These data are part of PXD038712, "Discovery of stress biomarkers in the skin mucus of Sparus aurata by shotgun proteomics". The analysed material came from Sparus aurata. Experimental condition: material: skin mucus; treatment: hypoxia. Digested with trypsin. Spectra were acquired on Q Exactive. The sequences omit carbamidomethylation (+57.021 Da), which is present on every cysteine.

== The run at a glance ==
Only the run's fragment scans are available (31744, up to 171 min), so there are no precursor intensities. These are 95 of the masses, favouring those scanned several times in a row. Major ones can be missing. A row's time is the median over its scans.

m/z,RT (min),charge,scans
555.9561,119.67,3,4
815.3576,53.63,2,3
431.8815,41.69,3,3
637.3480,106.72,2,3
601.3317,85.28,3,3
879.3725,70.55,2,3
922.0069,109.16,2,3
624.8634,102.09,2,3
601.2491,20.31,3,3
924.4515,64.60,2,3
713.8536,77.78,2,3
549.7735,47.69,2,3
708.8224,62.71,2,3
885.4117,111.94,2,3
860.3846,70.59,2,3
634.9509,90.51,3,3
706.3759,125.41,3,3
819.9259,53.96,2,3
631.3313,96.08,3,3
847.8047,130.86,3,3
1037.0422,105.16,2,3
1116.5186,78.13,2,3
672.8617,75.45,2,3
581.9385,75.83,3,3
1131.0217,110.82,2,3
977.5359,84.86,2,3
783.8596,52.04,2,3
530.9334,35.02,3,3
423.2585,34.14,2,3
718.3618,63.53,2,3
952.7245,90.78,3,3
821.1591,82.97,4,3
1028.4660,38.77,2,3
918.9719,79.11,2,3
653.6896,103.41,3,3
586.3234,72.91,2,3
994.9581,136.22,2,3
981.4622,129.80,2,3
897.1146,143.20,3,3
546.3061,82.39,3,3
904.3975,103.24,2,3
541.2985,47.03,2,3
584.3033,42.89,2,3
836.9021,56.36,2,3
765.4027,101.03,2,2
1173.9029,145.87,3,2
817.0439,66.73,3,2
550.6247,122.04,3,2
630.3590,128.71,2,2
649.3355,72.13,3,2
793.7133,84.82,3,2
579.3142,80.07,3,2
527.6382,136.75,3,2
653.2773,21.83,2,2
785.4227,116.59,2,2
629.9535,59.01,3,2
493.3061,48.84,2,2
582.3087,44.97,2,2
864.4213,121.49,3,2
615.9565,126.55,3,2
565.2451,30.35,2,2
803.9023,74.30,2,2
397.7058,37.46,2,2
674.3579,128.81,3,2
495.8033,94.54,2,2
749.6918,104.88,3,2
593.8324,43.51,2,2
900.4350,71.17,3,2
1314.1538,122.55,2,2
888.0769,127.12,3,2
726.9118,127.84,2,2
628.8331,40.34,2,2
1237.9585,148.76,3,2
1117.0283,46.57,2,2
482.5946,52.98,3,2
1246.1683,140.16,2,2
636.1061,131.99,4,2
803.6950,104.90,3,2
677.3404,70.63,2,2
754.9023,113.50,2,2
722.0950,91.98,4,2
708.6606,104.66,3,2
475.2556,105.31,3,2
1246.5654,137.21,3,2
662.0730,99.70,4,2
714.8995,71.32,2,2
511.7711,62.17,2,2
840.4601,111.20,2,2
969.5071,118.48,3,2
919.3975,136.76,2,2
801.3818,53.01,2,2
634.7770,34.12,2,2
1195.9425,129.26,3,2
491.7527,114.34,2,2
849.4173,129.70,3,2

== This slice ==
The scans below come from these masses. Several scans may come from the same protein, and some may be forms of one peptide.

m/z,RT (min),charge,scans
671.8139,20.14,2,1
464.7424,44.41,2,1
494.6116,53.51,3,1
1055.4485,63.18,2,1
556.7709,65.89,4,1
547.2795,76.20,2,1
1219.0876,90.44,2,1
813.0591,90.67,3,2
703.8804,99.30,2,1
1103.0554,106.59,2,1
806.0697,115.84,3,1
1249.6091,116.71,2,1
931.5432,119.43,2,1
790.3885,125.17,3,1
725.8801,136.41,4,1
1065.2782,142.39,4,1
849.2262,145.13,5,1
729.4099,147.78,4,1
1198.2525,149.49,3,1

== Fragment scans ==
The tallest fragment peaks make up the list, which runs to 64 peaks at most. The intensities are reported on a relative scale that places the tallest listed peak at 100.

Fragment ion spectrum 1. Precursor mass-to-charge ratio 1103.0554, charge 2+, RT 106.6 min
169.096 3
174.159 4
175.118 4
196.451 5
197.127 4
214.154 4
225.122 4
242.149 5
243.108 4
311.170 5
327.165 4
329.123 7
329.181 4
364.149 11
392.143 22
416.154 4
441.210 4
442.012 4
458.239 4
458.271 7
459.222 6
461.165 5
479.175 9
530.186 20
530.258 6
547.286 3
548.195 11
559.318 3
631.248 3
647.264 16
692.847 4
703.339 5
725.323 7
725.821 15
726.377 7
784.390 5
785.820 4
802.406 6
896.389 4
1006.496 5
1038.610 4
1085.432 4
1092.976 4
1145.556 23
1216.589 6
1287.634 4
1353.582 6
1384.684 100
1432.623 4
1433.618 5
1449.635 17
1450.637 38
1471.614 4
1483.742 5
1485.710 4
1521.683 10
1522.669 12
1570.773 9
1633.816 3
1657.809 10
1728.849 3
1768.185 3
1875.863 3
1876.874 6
Ions assigned: 169.10 = internal-PA | 175.12 = y1 | 197.13 = internal-VP | 214.15 = a2 | 225.12 = b2-NH3 | 242.15 = b2 | 311.17 = b3-H2O | 327.17 = internal-PTQ | 329.18 = b3 | 458.24 = b4-H2O | 458.27 = y4 | 459.22 = b4-NH3 | 530.26 = b5-NH3 | 547.29 = b5 | 559.32 = y5 | 692.85 = y13^2 | 703.34 = b7-H2O | 802.41 = b8-H2O | 1145.56 = y10 | 1216.59 = y11 | 1287.63 = y12 | 1384.68 = y13 | 1483.74 = y14 | 1570.77 = y15 | 1657.81 = y16 | 1728.85 = y17
Candidate peptides:
1. QLSFASSVPAAPTQMETPVSR via the M+1 peak - very strong
From: U4/U6 small nuclear ribonucleoprotein Prp3 (PRPF3, A0A671WNI9)

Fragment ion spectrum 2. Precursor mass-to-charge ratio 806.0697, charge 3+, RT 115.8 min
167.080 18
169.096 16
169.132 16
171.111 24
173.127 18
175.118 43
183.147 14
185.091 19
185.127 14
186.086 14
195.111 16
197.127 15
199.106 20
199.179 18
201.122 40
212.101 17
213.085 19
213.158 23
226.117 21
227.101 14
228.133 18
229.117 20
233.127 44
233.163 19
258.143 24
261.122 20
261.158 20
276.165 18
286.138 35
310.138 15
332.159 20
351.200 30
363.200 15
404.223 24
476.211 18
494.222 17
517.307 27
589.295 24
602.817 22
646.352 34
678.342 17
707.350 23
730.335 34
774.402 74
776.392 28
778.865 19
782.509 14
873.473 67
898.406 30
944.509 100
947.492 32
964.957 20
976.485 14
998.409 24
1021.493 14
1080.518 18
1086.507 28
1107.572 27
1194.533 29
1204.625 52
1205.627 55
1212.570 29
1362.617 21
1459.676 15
Ions assigned: 175.12 = y1 | 199.11 = a2 | 227.10 = b2 | 276.17 = y2 | 286.14 = internal-TPS | 310.14 = b3-H2O | 332.16 = internal-PYA | 404.22 = y3 | 494.22 = b5-H2O | 517.31 = y4 | 602.82 = y10^2 | 646.35 = y5 | 678.34 = b7-H2O | 774.40 = y6 | 873.47 = y7 | 898.41 = b9 | 944.51 = y8 | 1080.52 = b11-H2O | 1107.57 = y9 | 1204.63 = y10 | 1205.63 = y10 13C | 1212.57 = b12
Candidate peptides:
1. EPTPSIASDISNPYAVQELQTR - very strong
From: Extended synaptotagmin 2 (ESYT2, A0A671Z2Z0)
Probably co-isolated: GVPAGMPPGVPPPAPVPDYMSEEK, charge 3, m/z 807.06; its peaks: 707.35 = b8 | 998.41 = y8 | 1194.53 = y10 | 1362.62 = y12 | 1459.68 = y13

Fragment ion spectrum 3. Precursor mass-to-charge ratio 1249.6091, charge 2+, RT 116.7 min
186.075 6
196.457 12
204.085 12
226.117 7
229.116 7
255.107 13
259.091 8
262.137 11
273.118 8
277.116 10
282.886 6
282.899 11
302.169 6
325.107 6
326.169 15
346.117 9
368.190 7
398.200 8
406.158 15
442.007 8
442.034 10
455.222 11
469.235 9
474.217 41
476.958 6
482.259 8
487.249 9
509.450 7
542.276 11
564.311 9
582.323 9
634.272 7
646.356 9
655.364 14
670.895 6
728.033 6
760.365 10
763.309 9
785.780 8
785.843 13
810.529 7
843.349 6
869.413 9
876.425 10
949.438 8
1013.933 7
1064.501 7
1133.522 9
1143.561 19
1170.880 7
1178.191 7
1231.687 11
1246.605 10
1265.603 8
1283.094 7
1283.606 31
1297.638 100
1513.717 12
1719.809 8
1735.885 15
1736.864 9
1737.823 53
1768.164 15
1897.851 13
Ions assigned: 277.12 = b2 | 326.17 = internal-PEV | 406.16 = b3 | 634.27 = b5 | 646.36 = y6 | 763.31 = b6 | 1143.56 = y11 | 1297.64 = y13 | 1735.89 = y17
Candidate peptides:
1. FEEVEEPEVIPGPPSESPGMLTK - strong
From: U4/U6 small nuclear ribonucleoprotein Prp3 (PRPF3, A0A671WNI9)
Probably co-isolated: ANSITLCPGATQPFYTTSLPDDK, charge 2, m/z 1249.10; its peaks: 262.14 = y2 | 273.12 = b3 | 474.22 = y4 | 487.25 = b5 | 760.37 = b7 | 876.43 = y8 | 1283.61 = y11 | 1737.82 = y16 | 1897.85 = y17

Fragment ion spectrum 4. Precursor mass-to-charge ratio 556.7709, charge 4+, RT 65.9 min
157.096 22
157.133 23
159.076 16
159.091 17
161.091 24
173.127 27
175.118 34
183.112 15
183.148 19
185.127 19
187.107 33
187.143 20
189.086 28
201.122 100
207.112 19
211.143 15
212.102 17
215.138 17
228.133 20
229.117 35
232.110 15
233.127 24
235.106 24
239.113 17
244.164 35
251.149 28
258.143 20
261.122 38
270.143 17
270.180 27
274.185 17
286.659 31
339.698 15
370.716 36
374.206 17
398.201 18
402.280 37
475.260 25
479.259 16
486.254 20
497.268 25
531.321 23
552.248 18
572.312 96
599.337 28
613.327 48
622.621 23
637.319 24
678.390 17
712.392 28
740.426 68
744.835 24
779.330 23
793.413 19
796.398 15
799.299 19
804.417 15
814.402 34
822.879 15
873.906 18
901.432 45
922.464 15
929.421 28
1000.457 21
Ions assigned: 201.12 = a2 | 228.13 = internal-GVA | 229.12 = b2 | 258.14 = internal-TGV | 339.70 = y5^2 | 402.28 = y3 | 479.26 = b4 | 531.32 = y4 | 678.39 = y5 | 744.84 = y12^2 | 793.41 = y6 | 822.88 = y14^2 | 922.46 = y7
Candidate peptides:
1. DLIHTGVANDHEEDFEVRK - very strong
From: Transportin-3 (TNPO3, A0A671UDG4)

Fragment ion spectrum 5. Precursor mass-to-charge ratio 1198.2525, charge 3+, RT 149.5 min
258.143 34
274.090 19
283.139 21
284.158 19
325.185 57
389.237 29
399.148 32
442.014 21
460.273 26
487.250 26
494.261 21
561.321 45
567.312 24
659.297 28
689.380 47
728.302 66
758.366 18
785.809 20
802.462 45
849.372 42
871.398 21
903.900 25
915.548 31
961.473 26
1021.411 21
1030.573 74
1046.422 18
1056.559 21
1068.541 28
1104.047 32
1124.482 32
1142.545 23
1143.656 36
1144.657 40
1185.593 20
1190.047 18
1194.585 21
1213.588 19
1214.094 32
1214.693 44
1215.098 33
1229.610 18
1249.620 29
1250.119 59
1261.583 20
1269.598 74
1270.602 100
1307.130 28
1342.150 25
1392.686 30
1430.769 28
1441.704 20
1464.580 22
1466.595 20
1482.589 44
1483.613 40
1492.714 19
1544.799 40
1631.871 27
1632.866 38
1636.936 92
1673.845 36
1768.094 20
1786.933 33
Ions assigned: 258.14 = y2-H2O | 283.14 = internal-APN | 325.19 = internal-PNI | 389.24 = y3 | 460.27 = y4 | 561.32 = y5 | 567.31 = internal-PNILE | 689.38 = y6 | 802.46 = y7 | 849.37 = b8 | 915.55 = y8 | 1021.41 = b10 | 1030.57 = y9 | 1143.66 = y10 | 1144.66 = y10 13C | 1214.69 = y11 | 1430.77 = y13 | 1544.80 = y14 | 1673.85 = y15 | 1786.93 = y16
Candidate peptides:
1. YGQDATNVGDEGGFAPNILENSEALDLLQTAIEK - strong
From: a variant or close relative of phosphopyruvate hydratase (eno1b, A0A671XLL4)

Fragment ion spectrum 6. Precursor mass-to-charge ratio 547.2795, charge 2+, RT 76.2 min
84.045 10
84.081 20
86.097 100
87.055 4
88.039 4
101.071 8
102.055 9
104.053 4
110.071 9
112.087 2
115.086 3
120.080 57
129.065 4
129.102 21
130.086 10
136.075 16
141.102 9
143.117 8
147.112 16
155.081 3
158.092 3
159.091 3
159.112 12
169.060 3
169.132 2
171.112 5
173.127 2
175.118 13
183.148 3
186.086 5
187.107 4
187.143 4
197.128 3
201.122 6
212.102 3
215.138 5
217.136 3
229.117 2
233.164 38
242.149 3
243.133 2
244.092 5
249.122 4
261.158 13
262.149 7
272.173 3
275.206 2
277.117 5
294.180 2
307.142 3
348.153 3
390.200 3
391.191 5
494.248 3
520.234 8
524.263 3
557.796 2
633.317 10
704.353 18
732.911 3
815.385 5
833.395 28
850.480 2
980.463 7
Ions assigned: 84.05 = Imm-E-H2O | 86.10 = Imm-L/I | 102.06 = Imm-E | 112.09 = Imm-R-NH3 | 120.08 = Imm-F | 158.09 = y1-NH3 | 175.12 = y1 | 215.14 = internal-LE-CO | 233.16 = a2 | 243.13 = internal-LE | 249.12 = internal-FE-CO | 261.16 = b2 | 262.15 = y2 | 277.12 = internal-FE | 348.15 = internal-FEA | 390.20 = b3 | 391.19 = y3 | 520.23 = y4 | 633.32 = y5 | 704.35 = y6 | 815.39 = y7-H2O | 833.40 = y7 | 980.46 = y8
Candidate peptides:
1. LFEALEESR - very strong
From: U4/U6 small nuclear ribonucleoprotein Prp3 (PRPF3, A0A671WNI9)

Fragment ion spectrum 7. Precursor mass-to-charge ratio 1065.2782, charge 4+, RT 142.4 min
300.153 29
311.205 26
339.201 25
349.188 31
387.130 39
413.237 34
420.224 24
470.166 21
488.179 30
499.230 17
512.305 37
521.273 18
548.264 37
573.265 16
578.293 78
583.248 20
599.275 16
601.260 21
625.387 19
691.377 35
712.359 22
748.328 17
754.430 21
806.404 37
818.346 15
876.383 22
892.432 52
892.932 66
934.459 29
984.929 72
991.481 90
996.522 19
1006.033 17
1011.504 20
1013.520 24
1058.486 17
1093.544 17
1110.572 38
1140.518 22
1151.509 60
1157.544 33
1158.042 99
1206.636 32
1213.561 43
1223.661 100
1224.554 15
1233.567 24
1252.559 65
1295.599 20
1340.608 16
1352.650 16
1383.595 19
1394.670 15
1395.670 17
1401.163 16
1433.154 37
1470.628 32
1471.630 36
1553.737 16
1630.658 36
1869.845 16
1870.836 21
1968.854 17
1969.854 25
Ions assigned: 300.15 = b3 | 548.26 = y5 | 1013.52 = b10 | 1093.54 = b11-NH3 | 1110.57 = b11 | 1140.52 = y19^2 | 1151.51 = y10 | 1224.55 = y21-H2O^2 | 1233.57 = y21^2 | 1340.61 = y23^2 | 1401.16 = y25-CH4SO^2 | 1433.15 = y25^2
Candidate peptides:
1. AVENINSTIAPALVGQDVSVVEQERIDQMM(ox)LDLDGTENK - weak
2. AVENINSTIAPALVGQDVSVVEQERIDQM(ox)MLDLDGTENK - very weak
Too few site-determining ions to place the modification firmly.
From: phosphopyruvate hydratase (eno1b, A0A671XLL4), if the peptide is right
Probably co-isolated: IVAEVLEQNNLPGAICSMTCGGADIGTAMAK, charge 3, m/z 1064.51; its peaks: 349.19 = y3 | 413.24 = b4 | 420.22 = y4 | 512.31 = b5 | 521.27 = y5 | 578.29 = y6 | 625.39 = b6 | 691.38 = y7 | 754.43 = b7 | 806.40 = y8 | 934.46 = y10 | 991.48 = y11 | 996.52 = b9 | 1223.66 = b11 | 1252.56 = y13 | 1383.60 = y14 | 1470.63 = y15 | 1630.66 = y16 | 1968.85 = y20

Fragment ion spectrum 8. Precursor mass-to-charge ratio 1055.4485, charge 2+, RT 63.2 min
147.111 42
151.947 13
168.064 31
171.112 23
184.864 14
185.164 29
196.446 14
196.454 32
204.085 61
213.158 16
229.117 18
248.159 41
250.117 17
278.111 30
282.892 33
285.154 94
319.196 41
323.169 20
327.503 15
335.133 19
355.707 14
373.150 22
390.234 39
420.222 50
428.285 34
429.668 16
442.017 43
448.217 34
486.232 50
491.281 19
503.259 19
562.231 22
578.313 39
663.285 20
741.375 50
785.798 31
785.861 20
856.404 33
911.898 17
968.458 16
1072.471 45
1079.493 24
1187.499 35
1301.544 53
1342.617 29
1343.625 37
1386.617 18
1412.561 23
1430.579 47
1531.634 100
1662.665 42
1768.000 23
Ions assigned: 147.11 = y1 | 171.11 = b2 | 248.16 = y2 | 250.12 = internal-NY-CO | 278.11 = internal-NY | 285.15 = b3 | 319.20 = y3 | 335.13 = internal-GNY | 390.23 = y4 | 420.22 = a4 | 448.22 = b4 | 491.28 = y5 | 562.23 = b5-NH3 | 578.31 = y6 | 741.38 = y7 | 856.40 = y8 | 1072.47 = y10 | 1187.50 = y11 | 1301.54 = y12 | 1430.58 = y13 | 1531.63 = y14 | 1662.67 = y15
Candidate peptides:
1. LGNYMTENDSEDYSTAATK - very strong
From: Neurabin-1 (ppp1r9ala, A0A671YJA8)

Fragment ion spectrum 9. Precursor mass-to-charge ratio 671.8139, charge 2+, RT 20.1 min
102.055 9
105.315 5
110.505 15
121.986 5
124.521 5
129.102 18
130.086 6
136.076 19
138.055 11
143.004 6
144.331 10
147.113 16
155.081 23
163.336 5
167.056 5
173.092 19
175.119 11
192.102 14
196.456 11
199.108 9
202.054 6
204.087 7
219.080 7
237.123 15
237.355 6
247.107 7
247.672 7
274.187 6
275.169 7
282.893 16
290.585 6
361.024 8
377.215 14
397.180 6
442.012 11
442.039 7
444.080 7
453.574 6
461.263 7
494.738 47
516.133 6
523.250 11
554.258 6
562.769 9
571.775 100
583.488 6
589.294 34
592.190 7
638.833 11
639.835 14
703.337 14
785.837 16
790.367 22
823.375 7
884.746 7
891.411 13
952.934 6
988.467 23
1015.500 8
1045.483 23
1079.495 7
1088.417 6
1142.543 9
Ions assigned: 102.06 = a1 | 155.08 = internal-PG | 173.09 = a2 | 175.12 = y1 | 199.11 = internal-PT | 377.22 = y3 | 494.74 = y9^2 | 523.25 = y10^2 | 554.26 = internal-PGPTSN | 562.77 = y11-H2O^2 | 571.78 = y11^2 | 589.29 = y5 | 703.34 = y6 | 790.37 = y7 | 891.41 = y8 | 988.47 = y9 | 1045.48 = y10 | 1142.54 = y11
Candidate peptides:
1. EAPGPTSNPDTTR - very strong
From: TAF6-like RNA polymerase II p300/CBP-associated factor-associated factor 65 kDa subunit 6L (TAF6L, A0A671XJJ1)

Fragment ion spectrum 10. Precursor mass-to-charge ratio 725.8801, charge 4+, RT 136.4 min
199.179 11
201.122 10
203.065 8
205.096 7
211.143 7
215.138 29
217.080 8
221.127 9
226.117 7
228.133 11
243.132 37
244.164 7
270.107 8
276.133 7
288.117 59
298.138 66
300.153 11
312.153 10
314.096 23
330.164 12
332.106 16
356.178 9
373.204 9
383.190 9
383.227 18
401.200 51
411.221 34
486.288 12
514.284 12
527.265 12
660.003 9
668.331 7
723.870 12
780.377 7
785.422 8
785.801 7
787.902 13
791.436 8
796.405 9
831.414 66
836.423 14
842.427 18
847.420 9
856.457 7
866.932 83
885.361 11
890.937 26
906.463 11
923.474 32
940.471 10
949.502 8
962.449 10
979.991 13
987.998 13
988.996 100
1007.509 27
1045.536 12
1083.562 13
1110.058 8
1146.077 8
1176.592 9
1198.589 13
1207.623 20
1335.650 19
Ions assigned: 270.11 = b3-H2O | 288.12 = b3 | 298.14 = internal-PAE | 300.15 = internal-GEL | 373.20 = a4 | 383.19 = b4-H2O | 401.20 = b4 | 411.22 = internal-IPAE | 486.29 = a5 | 514.28 = b5 | 527.27 = y4 | 668.33 = y11^2 | 796.41 = y22^3 | 842.43 = y7 | 847.42 = y15^2 | 890.94 = y16^2 | 940.47 = y17^2 | 979.99 = y18-H2O^2 | 989.00 = y18^2 | 1045.54 = y19^2 | 1083.56 = y9 | 1110.06 = y20^2 | 1198.59 = y10 | 1335.65 = y11
Candidate peptides:
1. TGELIPAELPVSGSTLHDQIAMLSHQR - very strong
From: Adenosine deaminase RNA specific (adar, A0A671WCS5)

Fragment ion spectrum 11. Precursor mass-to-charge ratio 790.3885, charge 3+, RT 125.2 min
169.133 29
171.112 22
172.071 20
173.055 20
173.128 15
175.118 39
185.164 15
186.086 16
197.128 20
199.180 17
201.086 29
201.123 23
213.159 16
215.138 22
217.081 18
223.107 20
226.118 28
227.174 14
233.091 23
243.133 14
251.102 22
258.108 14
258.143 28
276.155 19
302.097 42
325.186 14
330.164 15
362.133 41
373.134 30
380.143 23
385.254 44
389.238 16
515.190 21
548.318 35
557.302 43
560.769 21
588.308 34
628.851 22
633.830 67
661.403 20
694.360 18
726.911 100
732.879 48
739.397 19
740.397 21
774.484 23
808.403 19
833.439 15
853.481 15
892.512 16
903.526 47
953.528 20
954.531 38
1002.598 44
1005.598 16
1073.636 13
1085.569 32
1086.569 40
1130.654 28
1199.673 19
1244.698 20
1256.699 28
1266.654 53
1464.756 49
Ions assigned: 173.06 = b2 | 175.12 = y1 | 258.11 = internal-GEA | 302.10 = b3 | 373.13 = b4 | 557.30 = y5 | 633.83 = y11^2 | 694.36 = y6 | 732.88 = y13^2 | 808.40 = y7 | 1266.65 = y11 | 1464.76 = y13
Candidate peptides:
1. DGEAFGQSLPTPFTLNHPEVGR - strong
From: Adenosine deaminase RNA specific (adar, A0A671WCS5)

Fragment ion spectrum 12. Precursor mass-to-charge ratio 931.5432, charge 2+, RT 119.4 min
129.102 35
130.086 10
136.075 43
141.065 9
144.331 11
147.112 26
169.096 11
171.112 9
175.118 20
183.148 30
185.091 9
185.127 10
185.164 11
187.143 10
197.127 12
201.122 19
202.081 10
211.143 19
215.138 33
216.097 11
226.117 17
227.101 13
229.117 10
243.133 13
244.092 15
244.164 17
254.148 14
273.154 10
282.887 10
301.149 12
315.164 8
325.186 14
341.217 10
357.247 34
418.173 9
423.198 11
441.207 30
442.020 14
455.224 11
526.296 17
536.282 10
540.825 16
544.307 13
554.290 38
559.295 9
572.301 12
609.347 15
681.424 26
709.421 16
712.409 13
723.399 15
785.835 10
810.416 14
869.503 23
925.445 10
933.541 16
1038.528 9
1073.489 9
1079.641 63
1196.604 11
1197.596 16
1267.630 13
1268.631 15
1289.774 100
Ions assigned: 129.10 = y1-H2O | 130.09 = y1-NH3 | 141.07 = b2-H2O | 147.11 = y1 | 202.08 = internal-SGG | 244.16 = a3 | 254.15 = b3-H2O | 301.15 = internal-SGGV | 315.16 = internal-ISGG | 325.19 = internal-PQV | 357.25 = y3 | 455.22 = b6-H2O | 544.31 = a7 | 554.29 = b7-H2O | 572.30 = b7 | 681.42 = y6 | 869.50 = y8 | 1079.64 = y10 | 1289.77 = y12
Candidate peptides:
1. GTISGGVPIPISTPQVPLK via the M+1 peak - strong
From: MTSS I-BAR domain containing 1 (mtss1, A0A671UKT0)

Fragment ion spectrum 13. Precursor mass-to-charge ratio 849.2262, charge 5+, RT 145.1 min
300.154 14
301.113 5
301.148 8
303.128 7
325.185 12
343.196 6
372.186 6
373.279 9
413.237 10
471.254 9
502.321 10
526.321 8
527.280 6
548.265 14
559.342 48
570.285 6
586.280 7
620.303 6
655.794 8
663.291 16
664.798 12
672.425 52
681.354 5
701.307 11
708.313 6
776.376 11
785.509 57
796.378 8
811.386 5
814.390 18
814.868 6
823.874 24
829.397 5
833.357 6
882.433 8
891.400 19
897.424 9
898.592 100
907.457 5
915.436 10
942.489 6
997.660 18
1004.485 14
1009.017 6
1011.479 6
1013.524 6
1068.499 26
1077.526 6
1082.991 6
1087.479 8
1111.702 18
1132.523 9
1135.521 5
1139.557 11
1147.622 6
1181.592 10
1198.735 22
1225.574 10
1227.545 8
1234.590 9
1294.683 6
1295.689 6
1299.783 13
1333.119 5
Ions assigned: 300.15 = b3 | 372.19 = y3-H2O | 527.28 = b5 | 548.27 = y5 | 663.29 = y6 | 776.38 = y7 | 811.39 = b8-H2O | 829.40 = b8 | 891.40 = y8 | 942.49 = b9 | 1004.49 = y9 | 1013.52 = b10 | 1082.99 = y18^2 | 1132.52 = y19^2 | 1135.52 = y10 | 1225.57 = y21^2 | 1294.68 = b13 | 1295.69 = b13 13C
Candidate peptides:
1. AVENINSTIAPALVGQDVSVVEQERIDQMMLDLDGTENK - strong
From: phosphopyruvate hydratase (eno1b, A0A671XLL4)
Probably co-isolated: ILQGSSELGYDAMLGEYVNMVEK, charge 3, m/z 849.41; its peaks: 620.30 = y5 | 882.43 = y7 | 1011.48 = y8 | 1068.50 = y9 | 1234.59 = b12

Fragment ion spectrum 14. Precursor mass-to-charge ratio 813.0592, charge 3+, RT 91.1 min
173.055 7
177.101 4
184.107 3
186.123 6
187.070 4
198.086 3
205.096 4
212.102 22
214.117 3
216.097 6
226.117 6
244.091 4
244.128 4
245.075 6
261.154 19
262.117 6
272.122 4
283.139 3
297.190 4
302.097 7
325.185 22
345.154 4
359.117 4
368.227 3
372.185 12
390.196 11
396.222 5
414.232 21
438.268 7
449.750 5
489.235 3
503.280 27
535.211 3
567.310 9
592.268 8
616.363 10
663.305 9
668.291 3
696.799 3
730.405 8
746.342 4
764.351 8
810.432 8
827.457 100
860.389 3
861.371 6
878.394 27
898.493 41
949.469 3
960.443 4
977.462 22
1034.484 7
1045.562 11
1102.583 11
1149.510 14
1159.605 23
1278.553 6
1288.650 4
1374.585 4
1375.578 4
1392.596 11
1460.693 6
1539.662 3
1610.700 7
Ions assigned: 173.06 = internal-GD | 177.10 = internal-GF-CO | 184.11 = internal-PN-CO | 186.12 = internal-NV-CO | 187.07 = internal-DA | 198.09 = internal-TN-H2O | 205.10 = internal-GF | 212.10 = internal-PN | 214.12 = internal-NV | 216.10 = internal-TN | 244.09 = internal-QD | 244.13 = y2-NH3 | 245.08 = internal-DE | 261.15 = y2 | 262.12 = internal-GGF | 272.12 = internal-VGD | 283.14 = internal-APN | 302.10 = internal-GDE | 325.19 = internal-PNI | 359.12 = internal-GDEG | 372.19 = y3-H2O | 390.20 = y3 | 396.22 = internal-APNI | 414.23 = y7^2 | 438.27 = internal-PNIL | 449.75 = y8^2 | 489.24 = b9^2 | 503.28 = y4 | 567.31 = internal-PNILE | 592.27 = b5 | 616.36 = y5 | 663.31 = b6 | 668.29 = b13^2 | 696.80 = b14^2 | 730.41 = y6 | 746.34 = b7-H2O | 764.35 = b7 | 810.43 = y7-NH3 | 827.46 = y7 | 860.39 = b8-H2O | 861.37 = b8-NH3 | 878.39 = b8 | 898.49 = y8 | 949.47 = a9 | 960.44 = b9-NH3 | 977.46 = b9 | 1034.48 = b10 | 1045.56 = y9 | 1102.58 = y10 | 1149.51 = b11 | 1159.61 = y11 | 1278.55 = b12 | 1288.65 = y12 | 1374.59 = b14-H2O | 1375.58 = b14-NH3 | 1392.60 = b14 | 1460.69 = y14 | 1539.66 = b15 | 1610.70 = b16
Candidate peptides:
1. KYGQDATNVGDEGGFAPNILENK - very strong
From: phosphopyruvate hydratase (eno1b, A0A671XLL4)

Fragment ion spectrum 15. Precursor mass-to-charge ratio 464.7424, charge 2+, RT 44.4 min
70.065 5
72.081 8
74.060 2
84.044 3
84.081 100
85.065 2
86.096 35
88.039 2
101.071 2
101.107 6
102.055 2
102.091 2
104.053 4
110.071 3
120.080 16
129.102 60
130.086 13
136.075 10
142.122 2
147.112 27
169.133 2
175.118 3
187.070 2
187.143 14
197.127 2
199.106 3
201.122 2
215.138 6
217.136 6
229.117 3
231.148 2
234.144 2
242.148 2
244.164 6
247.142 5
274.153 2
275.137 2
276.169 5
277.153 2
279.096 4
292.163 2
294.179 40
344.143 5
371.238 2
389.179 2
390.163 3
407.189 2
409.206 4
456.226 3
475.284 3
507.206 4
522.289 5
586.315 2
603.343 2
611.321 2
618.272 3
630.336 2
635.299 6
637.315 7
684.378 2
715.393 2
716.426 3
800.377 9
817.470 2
Ions assigned: 84.08 = Imm-K-NH3 | 86.10 = Imm-L/I | 88.04 = Imm-D | 101.11 = a1 | 120.08 = Imm-F | 129.10 = y1-H2O | 130.09 = y1-NH3 | 136.08 = Imm-Y | 147.11 = y1 | 201.12 = internal-DL-CO | 229.12 = internal-DL | 274.15 = b2-H2O | 275.14 = b2-NH3 | 276.17 = y2-H2O | 277.15 = y2-NH3 | 279.10 = internal-YD | 292.16 = b2 | 294.18 = y2 | 344.14 = internal-DLD | 389.18 = b3-H2O | 390.16 = b3-NH3 | 407.19 = b3 | 409.21 = y3 | 456.23 = precursor-NH3^2 | 507.21 = internal-YDLD | 522.29 = y4 | 618.27 = b5-NH3 | 635.30 = b5 | 637.32 = y5 | 800.38 = y6
Candidate peptides:
1. KYDLDFK - very strong
From: phosphopyruvate hydratase (eno1b, A0A671XLL4)

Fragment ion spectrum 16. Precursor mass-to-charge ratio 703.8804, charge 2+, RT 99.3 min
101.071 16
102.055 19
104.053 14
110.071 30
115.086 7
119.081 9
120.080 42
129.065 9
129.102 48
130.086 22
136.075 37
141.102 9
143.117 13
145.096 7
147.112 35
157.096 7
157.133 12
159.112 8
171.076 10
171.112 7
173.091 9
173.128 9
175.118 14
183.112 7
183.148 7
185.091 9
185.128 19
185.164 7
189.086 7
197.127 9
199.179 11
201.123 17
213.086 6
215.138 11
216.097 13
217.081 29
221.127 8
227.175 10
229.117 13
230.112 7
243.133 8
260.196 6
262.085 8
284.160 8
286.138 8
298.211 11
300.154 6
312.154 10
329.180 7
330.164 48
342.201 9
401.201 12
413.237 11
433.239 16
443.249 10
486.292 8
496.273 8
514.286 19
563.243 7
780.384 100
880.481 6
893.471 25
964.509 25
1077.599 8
Ions assigned: 101.07 = Imm-Q | 129.10 = y1-H2O | 130.09 = y1-NH3 | 136.08 = Imm-Y | 147.11 = y1 | 157.10 = internal-PS-CO | 157.13 = internal-LA-CO | 185.09 = internal-PS | 185.13 = internal-LA | 189.09 = a2 | 199.18 = internal-LL-CO | 201.12 = y2-NH3 | 216.10 = internal-SQ | 217.08 = b2 | 227.18 = internal-LL | 229.12 = internal-DL | 298.21 = internal-LLA | 312.15 = b3-H2O | 329.18 = y3-NH3 | 330.16 = b3 | 342.20 = internal-DLL | 413.24 = internal-DLLA | 433.24 = y4 | 443.25 = b4 | 486.29 = a5 | 496.27 = b5-H2O | 514.29 = b5 | 563.24 = internal-PSYSQ | 780.38 = y7 | 893.47 = y8 | 964.51 = y9 | 1077.60 = y10
Candidate peptides:
1. TDLLALPSYSQAK - very strong
From: Adenosine deaminase RNA specific (adar, A0A671WCS5)

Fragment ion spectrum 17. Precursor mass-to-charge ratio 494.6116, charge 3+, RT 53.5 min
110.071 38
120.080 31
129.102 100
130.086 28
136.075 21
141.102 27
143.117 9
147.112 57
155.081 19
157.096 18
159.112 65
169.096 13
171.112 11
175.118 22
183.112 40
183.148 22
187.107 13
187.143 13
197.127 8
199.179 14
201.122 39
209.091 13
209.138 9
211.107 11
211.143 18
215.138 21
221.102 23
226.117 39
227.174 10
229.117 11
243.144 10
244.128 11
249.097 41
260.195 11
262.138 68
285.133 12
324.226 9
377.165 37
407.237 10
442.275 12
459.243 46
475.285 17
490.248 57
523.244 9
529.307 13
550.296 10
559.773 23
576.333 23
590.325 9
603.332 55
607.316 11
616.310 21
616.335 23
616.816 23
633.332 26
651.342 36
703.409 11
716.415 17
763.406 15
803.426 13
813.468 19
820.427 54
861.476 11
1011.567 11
Ions assigned: 129.10 = y1-H2O | 130.09 = y1-NH3 | 147.11 = y1 | 201.12 = a2 | 211.11 = b2-H2O | 229.12 = b2 | 244.13 = y2-H2O | 262.14 = y2 | 324.23 = internal-PLI | 377.17 = y3 | 407.24 = y7^2 | 490.25 = y4 | 550.30 = b5-H2O | 603.33 = y5 | 651.34 = b6-H2O | 716.42 = y6 | 813.47 = y7 | 861.48 = b8-H2O | 1011.57 = y9
Candidate peptides:
1. EVNKPTPLILDDK - very strong
From: U4/U6 small nuclear ribonucleoprotein Prp3 (PRPF3, A0A671WNI9)

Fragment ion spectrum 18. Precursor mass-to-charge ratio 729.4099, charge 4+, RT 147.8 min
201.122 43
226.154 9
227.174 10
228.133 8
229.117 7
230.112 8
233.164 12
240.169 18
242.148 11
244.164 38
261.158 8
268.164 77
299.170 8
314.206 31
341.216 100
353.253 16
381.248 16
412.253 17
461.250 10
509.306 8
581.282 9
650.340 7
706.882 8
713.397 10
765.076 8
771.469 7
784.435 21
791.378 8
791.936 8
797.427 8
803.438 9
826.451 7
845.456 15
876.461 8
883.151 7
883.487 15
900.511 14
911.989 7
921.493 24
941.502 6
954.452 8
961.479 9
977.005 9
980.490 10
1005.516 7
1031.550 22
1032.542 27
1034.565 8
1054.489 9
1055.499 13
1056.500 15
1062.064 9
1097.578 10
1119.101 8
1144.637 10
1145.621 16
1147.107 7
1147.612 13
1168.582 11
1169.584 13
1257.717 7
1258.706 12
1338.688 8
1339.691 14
Ions assigned: 226.15 = y2-H2O | 227.17 = internal-IL | 228.13 = internal-NL | 240.17 = a3 | 242.15 = internal-LGA | 244.16 = y2 | 268.16 = b3 | 299.17 = internal-LAN | 341.22 = y3 | 353.25 = a4 | 381.25 = b4 | 412.25 = y4 | 461.25 = y9^2 | 509.31 = b6 | 650.34 = b14^2 | 706.88 = b15^2 | 713.40 = y7 | 765.08 = y23^3 | 784.44 = y8 | 791.94 = b17^2 | 797.43 = b25^3 | 826.45 = y25^3 | 845.46 = y26^3 | 883.15 = y27^3 | 883.49 = y27^3 13C | 921.49 = y9 | 1031.55 = b12-NH3 | 1147.11 = y23^2 | 1147.61 = y23^2 13C
Candidate peptides:
1. PGILGALGNTGPHNLVALANLHAMGIAPPK - very strong
From: U4/U6 small nuclear ribonucleoprotein Prp3 (PRPF3, A0A671WNI9)

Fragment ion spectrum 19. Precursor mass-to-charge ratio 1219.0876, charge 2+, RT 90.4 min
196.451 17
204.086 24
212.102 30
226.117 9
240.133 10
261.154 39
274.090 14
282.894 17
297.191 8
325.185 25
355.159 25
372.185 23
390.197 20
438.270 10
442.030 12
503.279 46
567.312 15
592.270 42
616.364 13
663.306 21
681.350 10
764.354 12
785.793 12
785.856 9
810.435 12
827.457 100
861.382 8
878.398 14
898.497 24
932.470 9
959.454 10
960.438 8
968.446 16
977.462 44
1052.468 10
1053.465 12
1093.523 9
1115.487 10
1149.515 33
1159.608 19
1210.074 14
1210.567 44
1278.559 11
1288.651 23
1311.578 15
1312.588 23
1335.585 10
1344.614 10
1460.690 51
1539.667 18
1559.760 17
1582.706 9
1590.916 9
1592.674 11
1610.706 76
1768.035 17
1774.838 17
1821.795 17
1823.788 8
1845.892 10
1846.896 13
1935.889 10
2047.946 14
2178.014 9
Same neutral mass as scan 14, in a different charge state. Shared peaks include scan 14's y3, y4, y5, y7, y8, y11, y12 and y14.
Ions assigned: 212.10 = internal-PN | 261.15 = y2 | 325.19 = internal-PNI | 372.19 = y3-H2O | 390.20 = y3 | 438.27 = internal-PNIL | 503.28 = y4 | 567.31 = internal-PNILE | 592.27 = b5 | 616.36 = y5 | 663.31 = b6 | 681.35 = internal-PNILEN | 764.35 = b7 | 810.44 = y7-NH3 | 827.46 = y7 | 861.38 = b8-NH3 | 878.40 = b8 | 898.50 = y8 | 959.45 = b9-H2O | 960.44 = b9-NH3 | 977.46 = b9 | 1149.52 = b11 | 1159.61 = y11 | 1210.07 = precursor-H2O^2 | 1210.57 = precursor-NH3^2 | 1278.56 = b12 | 1288.65 = y12 | 1335.59 = b13 | 1460.69 = y14 | 1539.67 = b15 | 1559.76 = y15 | 1582.71 = a16 | 1592.67 = b16-H2O | 1610.71 = b16 | 1774.84 = y17 | 1821.80 = b18 | 1845.89 = y18 | 1846.90 = y18 13C | 2047.95 = b20
Candidate peptides:
1. KYGQDATNVGDEGGFAPNILENK - very strong
From: phosphopyruvate hydratase (eno1b, A0A671XLL4)

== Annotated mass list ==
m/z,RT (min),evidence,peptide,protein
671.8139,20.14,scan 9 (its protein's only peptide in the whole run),EAPGPTSNPDTTR,TAF6L (rests on one peptide)
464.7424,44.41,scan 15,KYDLDFK,eno1b
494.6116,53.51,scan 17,EVNKPTPLILDDK,PRPF3
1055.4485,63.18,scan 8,LGNYMTENDSEDYSTAATK,ppp1r9ala
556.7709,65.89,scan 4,DLIHTGVANDHEEDFEVRK,TNPO3
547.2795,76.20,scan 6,LFEALEESR,PRPF3
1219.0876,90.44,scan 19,KYGQDATNVGDEGGFAPNILENK,eno1b
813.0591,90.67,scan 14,KYGQDATNVGDEGGFAPNILENK,eno1b
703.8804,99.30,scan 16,TDLLALPSYSQAK,adar
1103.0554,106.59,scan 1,QLSFASSVPAAPTQMETPVSR via the M+1 peak,PRPF3
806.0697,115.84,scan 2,EPTPSIASDISNPYAVQELQTR,ESYT2
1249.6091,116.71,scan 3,FEEVEEPEVIPGPPSESPGMLTK,PRPF3
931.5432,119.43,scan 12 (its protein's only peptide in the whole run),GTISGGVPIPISTPQVPLK via the M+1 peak,mtss1 (rests on one peptide)
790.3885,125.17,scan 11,DGEAFGQSLPTPFTLNHPEVGR,adar
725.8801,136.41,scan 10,TGELIPAELPVSGSTLHDQIAMLSHQR,adar
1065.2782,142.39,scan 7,AVENINSTIAPALVGQDVSVVEQERIDQMM(ox)LDLDGTENK (uncertain),"eno1b, if the peptide is right"
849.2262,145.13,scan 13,AVENINSTIAPALVGQDVSVVEQERIDQMMLDLDGTENK,eno1b
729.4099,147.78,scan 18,PGILGALGNTGPHNLVALANLHAMGIAPPK,PRPF3
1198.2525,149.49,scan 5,YGQDATNVGDEGGFAPNILENSEALDLLQTAIEK,a variant or close relative of eno1b

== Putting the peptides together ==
- Scans 1, 3, 6, 17 and 18: 5 peptides of U4/U6 small nuclear ribonucleoprotein Prp3 (PRPF3, A0A671WNI9). These scans cover residues 66-74, 124-146, 166-186, 236-265 and 270-282 of its 702 residues.
- Scans 5, 13, 14, 15 and 19: 4 peptides of phosphopyruvate hydratase (eno1b, A0A671XLL4) or of its close relatives. Scan 7 may belong here too.
- Scans 10, 11 and 16: 3 peptides of Adenosine deaminase RNA specific (adar, A0A671WCS5). These scans cover residues 953-979, 1210-1231 and 1298-1310 of its 1378 residues.